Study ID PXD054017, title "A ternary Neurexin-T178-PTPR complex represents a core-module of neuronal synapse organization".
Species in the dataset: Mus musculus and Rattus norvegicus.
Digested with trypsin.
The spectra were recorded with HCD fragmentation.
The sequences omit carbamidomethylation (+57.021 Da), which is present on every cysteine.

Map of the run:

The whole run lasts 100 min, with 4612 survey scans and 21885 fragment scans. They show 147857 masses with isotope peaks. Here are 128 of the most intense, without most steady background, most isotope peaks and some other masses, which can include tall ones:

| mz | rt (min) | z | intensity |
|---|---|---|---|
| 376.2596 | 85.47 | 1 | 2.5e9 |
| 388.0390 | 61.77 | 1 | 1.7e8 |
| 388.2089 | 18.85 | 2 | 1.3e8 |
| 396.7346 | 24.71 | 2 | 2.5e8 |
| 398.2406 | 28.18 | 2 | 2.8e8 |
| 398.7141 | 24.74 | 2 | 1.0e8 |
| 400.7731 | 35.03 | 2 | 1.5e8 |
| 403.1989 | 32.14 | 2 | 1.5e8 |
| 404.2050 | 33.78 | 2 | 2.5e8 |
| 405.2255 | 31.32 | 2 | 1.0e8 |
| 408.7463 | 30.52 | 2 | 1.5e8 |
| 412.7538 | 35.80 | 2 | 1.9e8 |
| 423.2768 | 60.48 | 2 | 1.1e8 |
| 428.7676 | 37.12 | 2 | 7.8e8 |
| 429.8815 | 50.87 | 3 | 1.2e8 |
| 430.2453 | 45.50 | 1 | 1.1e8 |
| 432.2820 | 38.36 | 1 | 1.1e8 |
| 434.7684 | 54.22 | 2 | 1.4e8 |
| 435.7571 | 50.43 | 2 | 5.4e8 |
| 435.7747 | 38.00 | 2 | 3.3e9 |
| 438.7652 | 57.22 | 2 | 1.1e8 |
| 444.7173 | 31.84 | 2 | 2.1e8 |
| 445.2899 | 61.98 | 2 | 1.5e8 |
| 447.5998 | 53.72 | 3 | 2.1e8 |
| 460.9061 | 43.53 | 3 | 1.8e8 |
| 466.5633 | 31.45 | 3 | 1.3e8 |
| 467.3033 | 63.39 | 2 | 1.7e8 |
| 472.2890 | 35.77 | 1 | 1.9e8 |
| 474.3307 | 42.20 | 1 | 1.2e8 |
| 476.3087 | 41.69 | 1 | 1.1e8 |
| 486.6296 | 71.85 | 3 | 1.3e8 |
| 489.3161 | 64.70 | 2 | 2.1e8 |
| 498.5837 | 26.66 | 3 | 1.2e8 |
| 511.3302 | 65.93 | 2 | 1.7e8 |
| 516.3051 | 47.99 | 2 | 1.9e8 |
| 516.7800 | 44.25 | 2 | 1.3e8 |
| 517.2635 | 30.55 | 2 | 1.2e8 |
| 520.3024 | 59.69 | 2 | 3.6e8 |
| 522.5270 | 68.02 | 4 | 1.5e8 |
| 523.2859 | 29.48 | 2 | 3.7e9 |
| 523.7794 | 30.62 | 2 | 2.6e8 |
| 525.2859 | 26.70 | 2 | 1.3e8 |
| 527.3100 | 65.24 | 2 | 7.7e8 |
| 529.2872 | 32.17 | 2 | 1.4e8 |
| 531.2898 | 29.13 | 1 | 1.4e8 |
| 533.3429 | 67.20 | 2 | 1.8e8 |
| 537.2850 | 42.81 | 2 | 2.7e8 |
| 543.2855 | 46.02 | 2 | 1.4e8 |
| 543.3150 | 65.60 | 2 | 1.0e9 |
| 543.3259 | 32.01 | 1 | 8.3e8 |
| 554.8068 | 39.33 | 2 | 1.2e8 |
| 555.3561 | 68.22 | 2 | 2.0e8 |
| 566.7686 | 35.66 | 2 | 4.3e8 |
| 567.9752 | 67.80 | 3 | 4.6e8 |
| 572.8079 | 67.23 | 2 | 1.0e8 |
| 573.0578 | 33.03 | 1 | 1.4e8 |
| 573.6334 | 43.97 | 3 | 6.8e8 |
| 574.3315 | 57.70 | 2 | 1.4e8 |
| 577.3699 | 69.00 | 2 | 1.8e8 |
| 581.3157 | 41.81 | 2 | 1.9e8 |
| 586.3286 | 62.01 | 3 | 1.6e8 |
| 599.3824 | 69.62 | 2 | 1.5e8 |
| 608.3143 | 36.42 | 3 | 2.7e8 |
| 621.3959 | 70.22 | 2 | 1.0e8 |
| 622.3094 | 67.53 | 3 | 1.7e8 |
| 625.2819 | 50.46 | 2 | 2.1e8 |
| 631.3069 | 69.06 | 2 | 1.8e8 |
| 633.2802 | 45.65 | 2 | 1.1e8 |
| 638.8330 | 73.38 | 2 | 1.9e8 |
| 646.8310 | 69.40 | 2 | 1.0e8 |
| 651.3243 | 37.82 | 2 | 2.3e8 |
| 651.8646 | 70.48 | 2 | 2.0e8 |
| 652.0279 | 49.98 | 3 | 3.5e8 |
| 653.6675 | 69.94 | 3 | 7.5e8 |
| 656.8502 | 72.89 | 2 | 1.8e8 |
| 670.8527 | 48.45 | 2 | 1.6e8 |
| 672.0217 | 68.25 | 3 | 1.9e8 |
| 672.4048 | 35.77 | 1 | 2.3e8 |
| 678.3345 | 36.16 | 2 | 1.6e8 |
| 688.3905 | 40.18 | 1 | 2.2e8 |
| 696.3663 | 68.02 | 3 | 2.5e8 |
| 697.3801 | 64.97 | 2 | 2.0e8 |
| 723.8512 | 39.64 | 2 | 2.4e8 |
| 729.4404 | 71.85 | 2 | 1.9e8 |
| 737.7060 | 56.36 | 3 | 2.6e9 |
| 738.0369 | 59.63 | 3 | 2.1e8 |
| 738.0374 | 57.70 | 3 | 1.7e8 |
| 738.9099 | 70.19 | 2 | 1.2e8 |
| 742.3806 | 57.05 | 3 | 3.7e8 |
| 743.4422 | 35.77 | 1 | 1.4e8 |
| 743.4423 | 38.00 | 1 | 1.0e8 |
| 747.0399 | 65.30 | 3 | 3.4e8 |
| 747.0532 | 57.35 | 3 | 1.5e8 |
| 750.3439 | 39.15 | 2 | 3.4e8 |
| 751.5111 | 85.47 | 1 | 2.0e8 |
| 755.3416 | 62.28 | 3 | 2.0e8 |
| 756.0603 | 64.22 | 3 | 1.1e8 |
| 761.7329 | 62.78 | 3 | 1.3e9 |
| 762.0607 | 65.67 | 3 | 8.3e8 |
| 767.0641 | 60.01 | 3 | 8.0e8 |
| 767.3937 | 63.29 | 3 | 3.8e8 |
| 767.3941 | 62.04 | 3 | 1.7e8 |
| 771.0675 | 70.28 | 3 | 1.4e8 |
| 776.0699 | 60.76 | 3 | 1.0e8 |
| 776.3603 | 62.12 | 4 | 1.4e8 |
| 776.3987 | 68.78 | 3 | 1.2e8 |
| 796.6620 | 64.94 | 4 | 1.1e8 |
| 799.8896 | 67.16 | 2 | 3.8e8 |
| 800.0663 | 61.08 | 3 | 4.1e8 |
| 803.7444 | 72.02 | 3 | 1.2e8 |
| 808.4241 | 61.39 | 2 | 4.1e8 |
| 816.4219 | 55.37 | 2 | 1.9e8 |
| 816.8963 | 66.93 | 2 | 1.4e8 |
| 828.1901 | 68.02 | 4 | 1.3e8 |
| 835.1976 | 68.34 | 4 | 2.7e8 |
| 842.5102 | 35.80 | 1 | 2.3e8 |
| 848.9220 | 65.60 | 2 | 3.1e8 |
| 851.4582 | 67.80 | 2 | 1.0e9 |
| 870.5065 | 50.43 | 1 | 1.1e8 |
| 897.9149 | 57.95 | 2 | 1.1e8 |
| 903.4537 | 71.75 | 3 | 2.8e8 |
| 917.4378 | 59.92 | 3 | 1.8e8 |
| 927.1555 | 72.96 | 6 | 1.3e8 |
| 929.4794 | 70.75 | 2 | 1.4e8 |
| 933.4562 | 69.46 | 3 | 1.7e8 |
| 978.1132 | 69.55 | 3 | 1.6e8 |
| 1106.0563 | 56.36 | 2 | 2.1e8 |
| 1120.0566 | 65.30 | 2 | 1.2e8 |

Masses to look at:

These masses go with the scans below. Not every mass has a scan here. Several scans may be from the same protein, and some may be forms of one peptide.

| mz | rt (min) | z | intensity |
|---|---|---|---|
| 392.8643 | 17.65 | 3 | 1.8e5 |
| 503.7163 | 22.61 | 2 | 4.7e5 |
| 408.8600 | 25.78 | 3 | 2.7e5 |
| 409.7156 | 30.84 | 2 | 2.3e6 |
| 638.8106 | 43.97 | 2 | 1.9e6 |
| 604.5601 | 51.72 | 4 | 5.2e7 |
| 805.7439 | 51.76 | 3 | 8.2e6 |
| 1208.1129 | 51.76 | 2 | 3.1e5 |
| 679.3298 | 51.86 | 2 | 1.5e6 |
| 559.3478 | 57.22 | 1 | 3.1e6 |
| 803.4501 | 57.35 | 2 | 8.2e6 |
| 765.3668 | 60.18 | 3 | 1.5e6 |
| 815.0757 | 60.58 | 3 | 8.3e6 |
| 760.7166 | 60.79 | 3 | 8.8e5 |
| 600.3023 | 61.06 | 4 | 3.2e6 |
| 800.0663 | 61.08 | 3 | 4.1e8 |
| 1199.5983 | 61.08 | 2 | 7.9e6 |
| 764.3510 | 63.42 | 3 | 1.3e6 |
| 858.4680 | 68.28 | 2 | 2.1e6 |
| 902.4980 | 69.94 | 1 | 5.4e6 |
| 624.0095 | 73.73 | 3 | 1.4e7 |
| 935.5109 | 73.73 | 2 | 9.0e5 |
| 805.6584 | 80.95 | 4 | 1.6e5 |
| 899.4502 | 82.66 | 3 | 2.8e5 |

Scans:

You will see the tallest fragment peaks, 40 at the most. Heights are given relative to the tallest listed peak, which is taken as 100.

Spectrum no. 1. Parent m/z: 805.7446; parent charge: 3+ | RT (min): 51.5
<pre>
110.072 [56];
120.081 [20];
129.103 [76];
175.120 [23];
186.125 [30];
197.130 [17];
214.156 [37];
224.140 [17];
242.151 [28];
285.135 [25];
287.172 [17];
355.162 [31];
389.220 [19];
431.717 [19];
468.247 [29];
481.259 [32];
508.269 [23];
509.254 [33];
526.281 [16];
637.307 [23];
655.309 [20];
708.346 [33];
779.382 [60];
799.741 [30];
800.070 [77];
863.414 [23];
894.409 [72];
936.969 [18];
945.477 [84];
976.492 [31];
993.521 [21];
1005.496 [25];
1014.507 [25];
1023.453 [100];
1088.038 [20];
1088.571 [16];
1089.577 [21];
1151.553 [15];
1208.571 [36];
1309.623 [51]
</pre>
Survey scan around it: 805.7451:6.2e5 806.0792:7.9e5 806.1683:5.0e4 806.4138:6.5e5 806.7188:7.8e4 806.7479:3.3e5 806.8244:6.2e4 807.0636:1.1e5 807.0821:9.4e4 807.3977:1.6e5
Candidate: QLFHPEQLITGKEDAANNYAR (near certain, 99%)
Peak assignments:
- 110.072: imm H
- 120.081: imm F
- 175.120: y1
- 186.125: internal-GK
- 214.156: a2
- 224.140: b2-18
- 242.151: b2
- 285.135: internal-FH
- 287.172: internal-TGK
- 355.162: internal-PEQ
- 389.220: b3
- 431.717: b7-18^2+
- 468.247: internal-PEQL
- 508.269: b4-18
- 509.254: b4-17
- 526.281: b4
- 637.307: y5
- 655.309: y12^2+
- 708.346: y6
- 779.382: y7
- 799.741: precursor-18^3+
- 800.070: precursor-17^3+
- 863.414: b7-17
- 894.409: y8
- 936.969: y17-17^2+
- 945.477: y17^2+
- 976.492: b8-17
- 993.521: b8
- 1005.496: y18-17^2+
- 1023.453: y9
- 1089.577: b9-17
- 1151.553: y10
- 1208.571: y11
- 1309.623: y12

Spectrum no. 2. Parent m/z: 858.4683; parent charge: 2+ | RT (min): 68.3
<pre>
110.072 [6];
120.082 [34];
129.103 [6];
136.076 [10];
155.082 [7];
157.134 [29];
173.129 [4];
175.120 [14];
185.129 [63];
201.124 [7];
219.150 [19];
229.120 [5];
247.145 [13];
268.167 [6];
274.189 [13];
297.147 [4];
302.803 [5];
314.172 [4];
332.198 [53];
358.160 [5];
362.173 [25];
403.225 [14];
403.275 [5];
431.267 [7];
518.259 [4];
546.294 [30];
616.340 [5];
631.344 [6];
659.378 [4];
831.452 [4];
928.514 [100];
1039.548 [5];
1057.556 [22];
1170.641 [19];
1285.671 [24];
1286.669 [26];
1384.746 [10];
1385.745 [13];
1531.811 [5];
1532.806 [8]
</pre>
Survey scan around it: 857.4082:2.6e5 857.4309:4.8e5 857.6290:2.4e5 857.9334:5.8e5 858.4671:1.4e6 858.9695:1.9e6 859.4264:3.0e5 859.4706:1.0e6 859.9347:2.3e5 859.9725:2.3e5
Candidate: unassigned

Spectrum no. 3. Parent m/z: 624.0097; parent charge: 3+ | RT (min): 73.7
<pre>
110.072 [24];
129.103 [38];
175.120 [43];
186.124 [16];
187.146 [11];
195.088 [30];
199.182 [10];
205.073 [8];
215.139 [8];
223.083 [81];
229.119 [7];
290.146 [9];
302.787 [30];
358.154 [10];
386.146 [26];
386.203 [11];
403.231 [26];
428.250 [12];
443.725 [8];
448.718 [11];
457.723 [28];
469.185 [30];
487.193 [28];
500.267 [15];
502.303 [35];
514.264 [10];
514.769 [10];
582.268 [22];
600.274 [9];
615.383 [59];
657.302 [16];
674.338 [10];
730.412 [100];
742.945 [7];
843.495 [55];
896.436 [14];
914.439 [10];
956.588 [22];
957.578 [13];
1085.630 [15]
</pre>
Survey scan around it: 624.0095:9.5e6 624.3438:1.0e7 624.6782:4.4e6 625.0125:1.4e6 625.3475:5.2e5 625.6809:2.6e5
Candidate: [Formyl]-GHYTIGKEIIDLVLDR (very likely, 90%)
Peak assignments:
- 110.072: imm H
- 175.120: y1
- 186.124: internal-GK
- 187.146: internal-TI-28
- 195.088: a2
- 205.073: b2-18
- 215.139: internal-TI
- 223.083: b2
- 229.119: internal-ID
- 290.146: y2
- 358.154: a3
- 386.146: b3
- 386.203: y3-17
- 403.231: y3
- 428.250: internal-IGKE
- 448.718: b8-18^2+
- 457.723: b8^2+
- 469.185: b4-18
- 487.193: b4
- 502.303: y4
- 514.264: b9^2+
- 514.769: b9^2+ isotope
- 582.268: b5-18
- 600.274: b5
- 615.383: y5
- 657.302: b6
- 730.412: y6
- 742.945: y13^2+
- 843.495: y7
- 896.436: b8-18
- 914.439: b8
- 956.588: y8
- 1085.630: y9

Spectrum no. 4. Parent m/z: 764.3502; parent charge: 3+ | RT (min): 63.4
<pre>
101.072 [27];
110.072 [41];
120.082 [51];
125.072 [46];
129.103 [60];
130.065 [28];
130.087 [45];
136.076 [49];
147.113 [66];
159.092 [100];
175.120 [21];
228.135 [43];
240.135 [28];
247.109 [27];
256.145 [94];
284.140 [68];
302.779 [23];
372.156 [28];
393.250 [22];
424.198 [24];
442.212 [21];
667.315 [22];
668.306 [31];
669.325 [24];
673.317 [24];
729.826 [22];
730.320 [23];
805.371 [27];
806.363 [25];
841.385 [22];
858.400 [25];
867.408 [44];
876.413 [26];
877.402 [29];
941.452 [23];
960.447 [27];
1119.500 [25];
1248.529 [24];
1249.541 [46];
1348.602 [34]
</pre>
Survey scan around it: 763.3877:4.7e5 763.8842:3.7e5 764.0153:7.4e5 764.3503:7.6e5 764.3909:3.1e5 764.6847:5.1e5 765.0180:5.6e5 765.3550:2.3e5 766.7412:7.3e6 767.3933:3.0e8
Candidate: none found

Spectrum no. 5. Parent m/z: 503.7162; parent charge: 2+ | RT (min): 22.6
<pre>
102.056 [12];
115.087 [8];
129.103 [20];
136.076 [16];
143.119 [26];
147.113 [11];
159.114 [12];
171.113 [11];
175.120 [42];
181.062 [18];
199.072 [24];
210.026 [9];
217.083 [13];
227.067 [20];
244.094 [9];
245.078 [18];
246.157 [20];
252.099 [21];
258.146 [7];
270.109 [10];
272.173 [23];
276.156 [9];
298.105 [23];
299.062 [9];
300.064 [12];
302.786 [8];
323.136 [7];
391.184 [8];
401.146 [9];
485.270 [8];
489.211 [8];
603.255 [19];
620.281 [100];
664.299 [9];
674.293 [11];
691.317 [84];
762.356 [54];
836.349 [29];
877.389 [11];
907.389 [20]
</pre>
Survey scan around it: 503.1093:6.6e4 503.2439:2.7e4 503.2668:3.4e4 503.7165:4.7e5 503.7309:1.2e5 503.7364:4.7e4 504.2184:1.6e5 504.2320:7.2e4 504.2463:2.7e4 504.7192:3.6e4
Candidate: EDAANN[Ammonia-loss]YAR (likely, 65%) or EDAAN[Ammonia-loss]NYAR (long shot, 10%) or another sequence or form (long shot, 25%)
The doubt is over which residue is modified.
Peak assignments under the best match:
- 102.056: a1
- 136.076: imm Y
- 175.120: y1
- 217.083: a2
- 227.067: b2-18
- 245.078: b2
- 246.157: y2
- 298.105: b3-18
- 489.211: y4-17
- 603.255: y5-17
- 620.281: y5
- 674.293: y6-17
- 691.317: y6
- 762.356: y7
- 877.389: y8

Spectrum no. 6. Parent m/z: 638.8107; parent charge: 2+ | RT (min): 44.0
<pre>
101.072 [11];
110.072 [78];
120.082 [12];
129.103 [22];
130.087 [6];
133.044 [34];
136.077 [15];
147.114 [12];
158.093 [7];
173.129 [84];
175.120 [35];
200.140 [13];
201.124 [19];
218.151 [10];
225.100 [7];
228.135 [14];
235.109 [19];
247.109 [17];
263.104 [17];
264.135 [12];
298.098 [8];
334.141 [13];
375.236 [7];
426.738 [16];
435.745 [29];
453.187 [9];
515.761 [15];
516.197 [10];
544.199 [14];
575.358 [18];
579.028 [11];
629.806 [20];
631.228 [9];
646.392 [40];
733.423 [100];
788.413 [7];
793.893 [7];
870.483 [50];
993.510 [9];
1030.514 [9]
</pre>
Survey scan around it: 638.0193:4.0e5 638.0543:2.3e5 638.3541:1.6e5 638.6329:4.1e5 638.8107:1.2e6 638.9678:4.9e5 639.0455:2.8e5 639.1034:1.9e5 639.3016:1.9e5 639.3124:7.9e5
Candidate: [Formyl]-FACHSASLTVR (very likely, 85%) or another sequence or form (long shot, 15%)
Peak assignments:
- 110.072: imm H
- 120.082: imm F
- 133.044: imm C(cam)
- 158.093: y1-17
- 173.129: internal-SL-28
- 175.120: y1
- 201.124: internal-SL
- 225.100: internal-HS
- 247.109: b2
- 298.098: internal-CH
- 375.236: y3
- 426.738: y8-18^2+
- 435.745: y8^2+
- 515.761: y9^2+
- 544.199: b4
- 575.358: y5
- 629.806: precursor-18^2+
- 631.228: b5
- 646.392: y6
- 733.423: y7
- 870.483: y8
- 1030.514: y9

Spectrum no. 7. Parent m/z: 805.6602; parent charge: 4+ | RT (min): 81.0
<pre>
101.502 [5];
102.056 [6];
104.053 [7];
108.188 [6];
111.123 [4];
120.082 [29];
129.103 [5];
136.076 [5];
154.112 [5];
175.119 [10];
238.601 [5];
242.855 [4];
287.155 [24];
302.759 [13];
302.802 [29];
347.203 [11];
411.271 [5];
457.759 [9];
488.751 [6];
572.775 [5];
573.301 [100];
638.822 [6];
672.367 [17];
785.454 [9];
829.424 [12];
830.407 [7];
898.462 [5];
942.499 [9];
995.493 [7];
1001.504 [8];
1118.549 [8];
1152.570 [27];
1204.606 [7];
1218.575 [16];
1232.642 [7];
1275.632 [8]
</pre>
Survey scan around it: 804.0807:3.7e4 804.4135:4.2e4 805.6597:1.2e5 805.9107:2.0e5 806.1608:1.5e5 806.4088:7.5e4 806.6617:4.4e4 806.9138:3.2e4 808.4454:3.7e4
Candidate: IPDRPYSLFEGMAGAVHFLSDMLVPETAR (very likely, 90%)
Peak assignments:
- 102.056: imm E
- 104.053: imm M
- 120.082: imm F
- 136.076: imm Y
- 175.119: y1
- 287.155: y5^2+
- 347.203: y3
- 573.301: y5
- 672.367: y6
- 785.454: y7
- 829.424: b7
- 898.462: y17-18^2+
- 942.499: b8
- 1001.504: y19^2+
- 1118.549: y10
- 1152.570: b21^2+
- 1275.632: b11

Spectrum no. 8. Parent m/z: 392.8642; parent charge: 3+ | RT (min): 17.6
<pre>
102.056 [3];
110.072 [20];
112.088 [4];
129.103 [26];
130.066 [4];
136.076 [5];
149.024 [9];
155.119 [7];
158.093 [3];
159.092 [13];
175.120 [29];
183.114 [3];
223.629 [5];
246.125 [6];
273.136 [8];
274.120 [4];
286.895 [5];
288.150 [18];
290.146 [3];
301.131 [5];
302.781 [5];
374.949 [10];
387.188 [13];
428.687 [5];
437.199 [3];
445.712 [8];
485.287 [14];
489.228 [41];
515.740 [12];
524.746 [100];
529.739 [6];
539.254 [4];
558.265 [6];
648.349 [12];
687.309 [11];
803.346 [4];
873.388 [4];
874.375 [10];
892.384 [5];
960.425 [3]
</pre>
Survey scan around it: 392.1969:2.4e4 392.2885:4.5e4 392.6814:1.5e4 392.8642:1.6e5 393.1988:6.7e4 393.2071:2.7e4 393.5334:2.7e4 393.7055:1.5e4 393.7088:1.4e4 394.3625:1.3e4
Candidate: KASWEERDR (near certain, 99%)
Peak assignments:
- 102.056: imm E
- 112.088: imm R-17
- 158.093: y1-17
- 159.092: imm W
- 175.120: y1
- 183.114: b2-17
- 223.629: y3^2+
- 246.125: internal-SW-28
- 274.120: internal-SW
- 288.150: y4^2+
- 290.146: y2
- 387.188: precursor-17^3+
- 437.199: y6-17^2+
- 445.712: y6^2+
- 489.228: y7^2+
- 515.740: y8-18^2+
- 524.746: y8^2+
- 558.265: y4-17
- 687.309: y5-17
- 873.388: y6-17
- 960.425: y7-17

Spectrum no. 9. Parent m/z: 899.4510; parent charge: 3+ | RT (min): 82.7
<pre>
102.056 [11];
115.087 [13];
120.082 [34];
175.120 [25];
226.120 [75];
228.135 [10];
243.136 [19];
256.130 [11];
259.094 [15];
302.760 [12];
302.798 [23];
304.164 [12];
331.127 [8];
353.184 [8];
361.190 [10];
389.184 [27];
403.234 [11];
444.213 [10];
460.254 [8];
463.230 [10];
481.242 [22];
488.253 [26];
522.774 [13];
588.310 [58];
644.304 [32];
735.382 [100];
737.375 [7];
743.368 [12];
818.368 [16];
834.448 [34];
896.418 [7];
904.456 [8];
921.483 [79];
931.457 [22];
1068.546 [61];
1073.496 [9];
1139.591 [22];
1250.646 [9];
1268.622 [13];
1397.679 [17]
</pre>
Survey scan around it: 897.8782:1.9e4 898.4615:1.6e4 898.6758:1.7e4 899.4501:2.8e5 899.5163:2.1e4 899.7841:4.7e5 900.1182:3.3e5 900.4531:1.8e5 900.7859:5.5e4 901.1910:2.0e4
Candidate: [Formyl]-NLPQYVSNELLEEAFSVFGQVER (very likely, 90%)
Peak assignments:
- 102.056: imm E
- 120.082: imm F
- 175.120: y1
- 226.120: internal-PQ
- 228.135: a2
- 243.136: internal-EL
- 256.130: b2
- 259.094: internal-EE
- 304.164: y2
- 331.127: internal-SNE
- 353.184: b3
- 389.184: internal-PQY
- 403.234: y3
- 444.213: internal-SNEL
- 463.230: b4-18
- 481.242: b4
- 488.253: internal-PQYV
- 588.310: y5
- 644.304: b5
- 735.382: y6
- 743.368: b6
- 834.448: y7
- 904.456: y8-17
- 921.483: y8
- 1068.546: y9
- 1073.496: b9
- 1139.591: y10
- 1268.622: y11
- 1397.679: y12

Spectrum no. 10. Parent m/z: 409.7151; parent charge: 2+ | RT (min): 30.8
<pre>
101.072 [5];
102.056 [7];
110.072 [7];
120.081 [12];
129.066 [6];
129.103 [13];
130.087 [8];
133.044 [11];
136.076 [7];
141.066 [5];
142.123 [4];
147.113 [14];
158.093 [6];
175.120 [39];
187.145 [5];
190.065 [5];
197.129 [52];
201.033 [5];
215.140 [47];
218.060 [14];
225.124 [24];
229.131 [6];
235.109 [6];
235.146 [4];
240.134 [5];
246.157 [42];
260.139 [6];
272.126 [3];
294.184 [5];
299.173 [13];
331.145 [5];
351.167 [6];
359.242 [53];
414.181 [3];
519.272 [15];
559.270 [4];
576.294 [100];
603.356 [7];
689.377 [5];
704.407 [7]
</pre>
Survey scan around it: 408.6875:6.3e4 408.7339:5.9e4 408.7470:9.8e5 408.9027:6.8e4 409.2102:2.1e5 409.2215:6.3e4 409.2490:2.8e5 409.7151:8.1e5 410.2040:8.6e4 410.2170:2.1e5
Candidate: ELGCLAR (near certain, 99%)
Peak assignments:
- 102.056: a1
- 133.044: imm C(cam)
- 158.093: y1-17
- 175.120: y1
- 190.065: internal-GC-28
- 215.140: a2
- 218.060: internal-GC
- 225.124: b2-18
- 229.131: y2-17
- 246.157: y2
- 260.139: y4^2+
- 331.145: internal-LGC
- 359.242: y3
- 519.272: y4
- 559.270: y5-17
- 576.294: y5
- 689.377: y6

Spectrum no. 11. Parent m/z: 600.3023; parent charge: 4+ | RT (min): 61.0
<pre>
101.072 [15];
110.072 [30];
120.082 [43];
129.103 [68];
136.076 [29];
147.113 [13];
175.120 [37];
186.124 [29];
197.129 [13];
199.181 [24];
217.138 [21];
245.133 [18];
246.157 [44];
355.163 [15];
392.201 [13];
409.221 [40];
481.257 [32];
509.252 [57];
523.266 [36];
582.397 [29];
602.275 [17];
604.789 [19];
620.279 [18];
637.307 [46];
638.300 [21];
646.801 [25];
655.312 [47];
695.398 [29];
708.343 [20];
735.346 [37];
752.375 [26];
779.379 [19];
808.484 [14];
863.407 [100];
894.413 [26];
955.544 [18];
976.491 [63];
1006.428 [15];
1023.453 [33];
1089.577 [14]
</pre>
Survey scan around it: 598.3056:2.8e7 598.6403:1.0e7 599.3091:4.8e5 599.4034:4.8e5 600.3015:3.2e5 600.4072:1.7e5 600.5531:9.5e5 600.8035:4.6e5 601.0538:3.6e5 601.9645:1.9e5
Against scan 1, the neutral mass is about 17.03 Da lighter. Shared peaks include that scan's y1, y5, y6, y7, y8, y9 and y12^2+. Shifted by that mass: scan 1's b4 to 509.252, b8 to 976.491.
Candidate: [Gln->pyro-Glu]-QLFHPEQLITGKEDAANNYAR (near certain, 99%)
Peak assignments:
- 101.072: imm Q
- 110.072: imm H
- 120.082: imm F
- 136.076: imm Y
- 175.120: y1
- 186.124: internal-GK
- 197.129: a2
- 246.157: y2
- 355.163: b3-17
- 409.221: y3
- 481.257: a4
- 509.252: b4
- 523.266: y4
- 604.789: y11^2+
- 620.279: y5-17
- 637.307: y5
- 646.801: y12-17^2+
- 655.312: y12^2+
- 708.343: y6
- 735.346: b6
- 779.379: y7
- 863.407: b7
- 894.413: y8
- 976.491: b8
- 1006.428: y9-17
- 1023.453: y9
- 1089.577: b9

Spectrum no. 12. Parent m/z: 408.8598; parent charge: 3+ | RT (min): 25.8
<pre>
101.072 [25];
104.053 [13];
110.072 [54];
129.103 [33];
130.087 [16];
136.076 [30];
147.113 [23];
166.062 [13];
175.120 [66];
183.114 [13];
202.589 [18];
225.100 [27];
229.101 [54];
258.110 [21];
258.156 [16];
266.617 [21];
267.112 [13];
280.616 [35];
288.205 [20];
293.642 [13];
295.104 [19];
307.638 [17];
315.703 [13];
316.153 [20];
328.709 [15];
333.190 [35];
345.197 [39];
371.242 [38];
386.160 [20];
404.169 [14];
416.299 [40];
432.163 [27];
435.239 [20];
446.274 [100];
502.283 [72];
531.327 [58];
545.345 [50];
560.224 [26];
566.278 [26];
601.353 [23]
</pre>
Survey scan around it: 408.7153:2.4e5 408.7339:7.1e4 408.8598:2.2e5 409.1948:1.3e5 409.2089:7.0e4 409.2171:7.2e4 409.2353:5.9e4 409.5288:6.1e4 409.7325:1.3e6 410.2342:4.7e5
Candidate: [Formyl]-HEHQVMLM[Oxidation]R (toss-up, 55%) or [Formyl]-HEHQVM[Oxidation]LMR (long shot, 5%) or another sequence or form (toss-up, 40%)
The doubt is over which residue is modified.
Peak assignments under the best match:
- 101.072: imm Q
- 104.053: imm M
- 110.072: imm H
- 166.062: b1
- 175.120: y1
- 258.156: y2-64
- 267.112: a2
- 280.616: b4^2+
- 295.104: b2
- 371.242: y3-64
- 404.169: a3
- 432.163: b3
- 435.239: y3
- 502.283: y4-64
- 560.224: b4
- 566.278: y4
- 601.353: y5-64

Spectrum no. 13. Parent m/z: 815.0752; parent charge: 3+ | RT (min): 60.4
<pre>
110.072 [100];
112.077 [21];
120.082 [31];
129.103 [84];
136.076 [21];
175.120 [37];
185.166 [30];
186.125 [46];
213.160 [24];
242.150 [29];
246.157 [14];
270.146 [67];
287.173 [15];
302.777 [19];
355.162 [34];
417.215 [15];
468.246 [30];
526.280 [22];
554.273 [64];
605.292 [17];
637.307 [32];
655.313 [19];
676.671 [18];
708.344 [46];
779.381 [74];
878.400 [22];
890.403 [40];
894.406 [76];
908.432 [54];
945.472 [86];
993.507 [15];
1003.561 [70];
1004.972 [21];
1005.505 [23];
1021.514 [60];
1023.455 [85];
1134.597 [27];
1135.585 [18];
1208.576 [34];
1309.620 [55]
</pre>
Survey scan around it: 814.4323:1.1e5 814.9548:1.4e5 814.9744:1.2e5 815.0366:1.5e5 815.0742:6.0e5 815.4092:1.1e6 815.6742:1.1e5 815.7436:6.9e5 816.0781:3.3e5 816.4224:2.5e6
Against scan 1, the neutral mass is about 27.99 Da heavier. The peaks in common include that scan's y6, y7, y8, y9, y11, y12, y12^2+ and y17^2+. Shifted by that mass: that scan's b2 to 270.146, b3 to 417.215, b4 to 554.273, b8 to 1021.514.
Candidate: [Formyl]-QLFHPEQLITGKEDAANNYAR (very likely, 90%)
Peak assignments:
- 110.072: imm H
- 120.082: imm F
- 136.076: imm Y
- 175.120: y1
- 186.125: internal-GK
- 242.150: a2
- 246.157: y2
- 270.146: b2
- 287.173: internal-TGK
- 355.162: internal-PEQ
- 417.215: b3
- 468.246: internal-PEQL
- 526.280: a4
- 554.273: b4
- 637.307: y5
- 655.313: y12^2+
- 708.344: y6
- 779.381: y7
- 894.406: y8
- 908.432: b7
- 945.472: y17^2+
- 1021.514: b8
- 1023.455: y9
- 1134.597: b9
- 1208.576: y11
- 1309.620: y12

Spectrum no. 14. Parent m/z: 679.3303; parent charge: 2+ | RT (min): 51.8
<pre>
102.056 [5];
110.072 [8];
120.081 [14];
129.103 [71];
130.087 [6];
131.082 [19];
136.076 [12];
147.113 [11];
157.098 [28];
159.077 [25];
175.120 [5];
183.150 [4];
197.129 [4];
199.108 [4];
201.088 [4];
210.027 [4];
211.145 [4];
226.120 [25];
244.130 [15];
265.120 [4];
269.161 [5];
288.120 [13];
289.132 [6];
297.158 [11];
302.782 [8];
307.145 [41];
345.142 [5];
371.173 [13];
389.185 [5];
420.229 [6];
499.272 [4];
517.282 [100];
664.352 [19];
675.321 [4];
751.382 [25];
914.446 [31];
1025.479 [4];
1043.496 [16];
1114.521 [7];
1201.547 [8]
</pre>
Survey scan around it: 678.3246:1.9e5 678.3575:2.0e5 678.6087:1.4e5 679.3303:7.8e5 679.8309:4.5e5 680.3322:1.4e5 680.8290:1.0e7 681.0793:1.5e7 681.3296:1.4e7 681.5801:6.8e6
Candidate: GVSAEYSFPLCK (near certain, 99%)
Peak assignments:
- 102.056: imm E
- 120.081: imm F
- 129.103: a2
- 130.087: y1-17
- 131.082: internal-SA-28
- 136.076: imm Y
- 147.113: y1
- 157.098: b2
- 159.077: internal-SA
- 183.150: internal-PL-28
- 201.088: internal-AE
- 211.145: internal-PL
- 226.120: b3-18
- 244.130: b3
- 288.120: internal-SAE
- 289.132: y2-18
- 297.158: b4-18
- 307.145: y2
- 371.173: internal-PLC
- 420.229: y3
- 499.272: y4-18
- 517.282: y4
- 664.352: y5
- 751.382: y6
- 914.446: y7
- 1025.479: y8-18
- 1043.496: y8
- 1114.521: y9

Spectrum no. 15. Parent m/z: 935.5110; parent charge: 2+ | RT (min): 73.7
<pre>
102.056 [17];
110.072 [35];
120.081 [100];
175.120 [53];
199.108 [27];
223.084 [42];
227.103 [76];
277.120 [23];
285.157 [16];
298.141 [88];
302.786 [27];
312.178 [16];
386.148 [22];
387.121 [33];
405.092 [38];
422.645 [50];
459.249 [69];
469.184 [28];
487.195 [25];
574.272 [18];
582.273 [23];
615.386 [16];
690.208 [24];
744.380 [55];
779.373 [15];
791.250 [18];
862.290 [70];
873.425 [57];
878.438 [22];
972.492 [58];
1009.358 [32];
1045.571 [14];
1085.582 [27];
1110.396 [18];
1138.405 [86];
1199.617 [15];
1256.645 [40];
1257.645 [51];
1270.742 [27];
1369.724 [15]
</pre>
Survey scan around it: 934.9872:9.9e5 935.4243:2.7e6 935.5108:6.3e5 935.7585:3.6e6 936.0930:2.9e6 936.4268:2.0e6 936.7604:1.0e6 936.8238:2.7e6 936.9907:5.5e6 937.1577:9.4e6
Candidate: [Formyl]-GHYTIGKEIIDLVLDR (long shot, 35%) or another sequence or form (likely, 65%)
Peak assignments:
- 102.056: imm E
- 110.072: imm H
- 175.120: y1
- 223.084: b2
- 386.148: b3
- 469.184: b4-18
- 487.195: b4
- 582.273: b5-18
- 615.386: y5
- 1270.742: y11

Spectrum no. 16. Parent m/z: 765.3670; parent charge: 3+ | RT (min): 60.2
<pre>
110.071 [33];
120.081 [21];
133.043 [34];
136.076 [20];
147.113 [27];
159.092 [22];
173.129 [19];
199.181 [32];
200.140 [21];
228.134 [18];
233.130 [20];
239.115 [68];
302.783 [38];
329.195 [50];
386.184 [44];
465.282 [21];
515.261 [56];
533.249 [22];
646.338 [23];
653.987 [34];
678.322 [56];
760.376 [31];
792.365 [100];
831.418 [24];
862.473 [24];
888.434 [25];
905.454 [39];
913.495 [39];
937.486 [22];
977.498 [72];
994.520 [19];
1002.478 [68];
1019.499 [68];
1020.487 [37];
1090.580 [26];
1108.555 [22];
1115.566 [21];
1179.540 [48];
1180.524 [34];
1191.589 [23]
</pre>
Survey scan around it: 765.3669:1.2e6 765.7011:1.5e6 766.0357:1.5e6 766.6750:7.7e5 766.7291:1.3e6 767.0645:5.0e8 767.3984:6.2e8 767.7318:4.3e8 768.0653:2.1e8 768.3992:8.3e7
Candidate: THFFLNAGNLCNLNYGEGPR (near certain, 99%)
Peak assignments:
- 110.071: imm H
- 120.081: imm F
- 133.043: imm C(cam)
- 136.076: imm Y
- 200.140: internal-LN-28
- 228.134: internal-LN
- 239.115: b2
- 329.195: y3
- 386.184: b3
- 515.261: y5
- 533.249: b4
- 646.338: b5
- 678.322: y6
- 760.376: b6
- 792.365: y7
- 831.418: b7
- 888.434: b8
- 905.454: y8
- 1002.478: b9
- 1019.499: y9
- 1115.566: b10
- 1179.540: y10

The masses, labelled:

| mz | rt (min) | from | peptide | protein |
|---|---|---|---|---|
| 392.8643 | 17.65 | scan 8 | KASWEERDR | Mrps22 |
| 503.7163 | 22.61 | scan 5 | EDAANN[Ammonia-loss]YAR (uncertain) | Tuba1a (or a close relative), if the peptide is right |
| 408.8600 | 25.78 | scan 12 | [Formyl]-HEHQVMLM[Oxidation]R (uncertain) | Nono, if the peptide is right |
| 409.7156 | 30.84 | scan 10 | ELGCLAR | Samm50 |
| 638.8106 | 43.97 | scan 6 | [Formyl]-FACHSASLTVR | Nono |
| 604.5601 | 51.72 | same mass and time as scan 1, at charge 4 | QLFHPEQLITGKEDAANNYAR | Tuba1a (or a close relative) |
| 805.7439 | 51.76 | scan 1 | QLFHPEQLITGKEDAANNYAR | Tuba1a (or a close relative) |
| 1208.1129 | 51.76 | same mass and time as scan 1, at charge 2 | QLFHPEQLITGKEDAANNYAR | Tuba1a (or a close relative) |
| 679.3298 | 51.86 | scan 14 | GVSAEYSFPLCK | Samm50 |
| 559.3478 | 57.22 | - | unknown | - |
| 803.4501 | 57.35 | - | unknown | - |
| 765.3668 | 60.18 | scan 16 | THFFLNAGNLCNLNYGEGPR | Samm50 |
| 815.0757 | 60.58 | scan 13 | [Formyl]-QLFHPEQLITGKEDAANNYAR | Tuba1a (or a close relative) |
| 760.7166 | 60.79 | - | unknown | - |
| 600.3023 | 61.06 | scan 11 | [Gln->pyro-Glu]-QLFHPEQLITGKEDAANNYAR | Tuba1a (or a close relative) |
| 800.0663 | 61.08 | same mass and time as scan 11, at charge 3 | [Gln->pyro-Glu]-QLFHPEQLITGKEDAANNYAR | Tuba1a (or a close relative) |
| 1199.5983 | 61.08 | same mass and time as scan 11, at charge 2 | [Gln->pyro-Glu]-QLFHPEQLITGKEDAANNYAR | Tuba1a (or a close relative) |
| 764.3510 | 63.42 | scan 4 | unknown | - |
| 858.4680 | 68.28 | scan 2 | unknown | - |
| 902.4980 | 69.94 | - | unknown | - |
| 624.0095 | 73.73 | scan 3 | [Formyl]-GHYTIGKEIIDLVLDR | Tuba1a (or a close relative) |
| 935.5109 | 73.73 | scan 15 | [Formyl]-GHYTIGKEIIDLVLDR (only a guess) | Tuba1a (or a close relative), if the peptide is right |
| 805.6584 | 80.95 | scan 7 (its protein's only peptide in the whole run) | IPDRPYSLFEGMAGAVHFLSDMLVPETAR | Lancl2 (rests on one peptide) |
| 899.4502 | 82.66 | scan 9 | [Formyl]-NLPQYVSNELLEEAFSVFGQVER | Nono |

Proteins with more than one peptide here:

- Scans 1, 3, 11 and 13: 2 peptides of Tubulin alpha-1A chain (Tuba1a, P68369, Mus musculus). These scans cover residues 85-121 of its 451 residues. Each could also come from a close relative. Scans 5 and 15 may belong here too.
- Scans 6 and 9: 2 peptides of Non-POU domain-containing octamer-binding protein (Nono, Q99K48, Mus musculus). These scans cover residues 145-178 of its 473 residues. Scan 12 may belong here too.
- Scans 10, 14 and 16: 3 peptides of Sorting and assembly machinery component 50 homolog (Samm50, Q6AXV4, Rattus norvegicus). These scans cover residues 210-221, 234-240 and 393-412 of its 469 residues.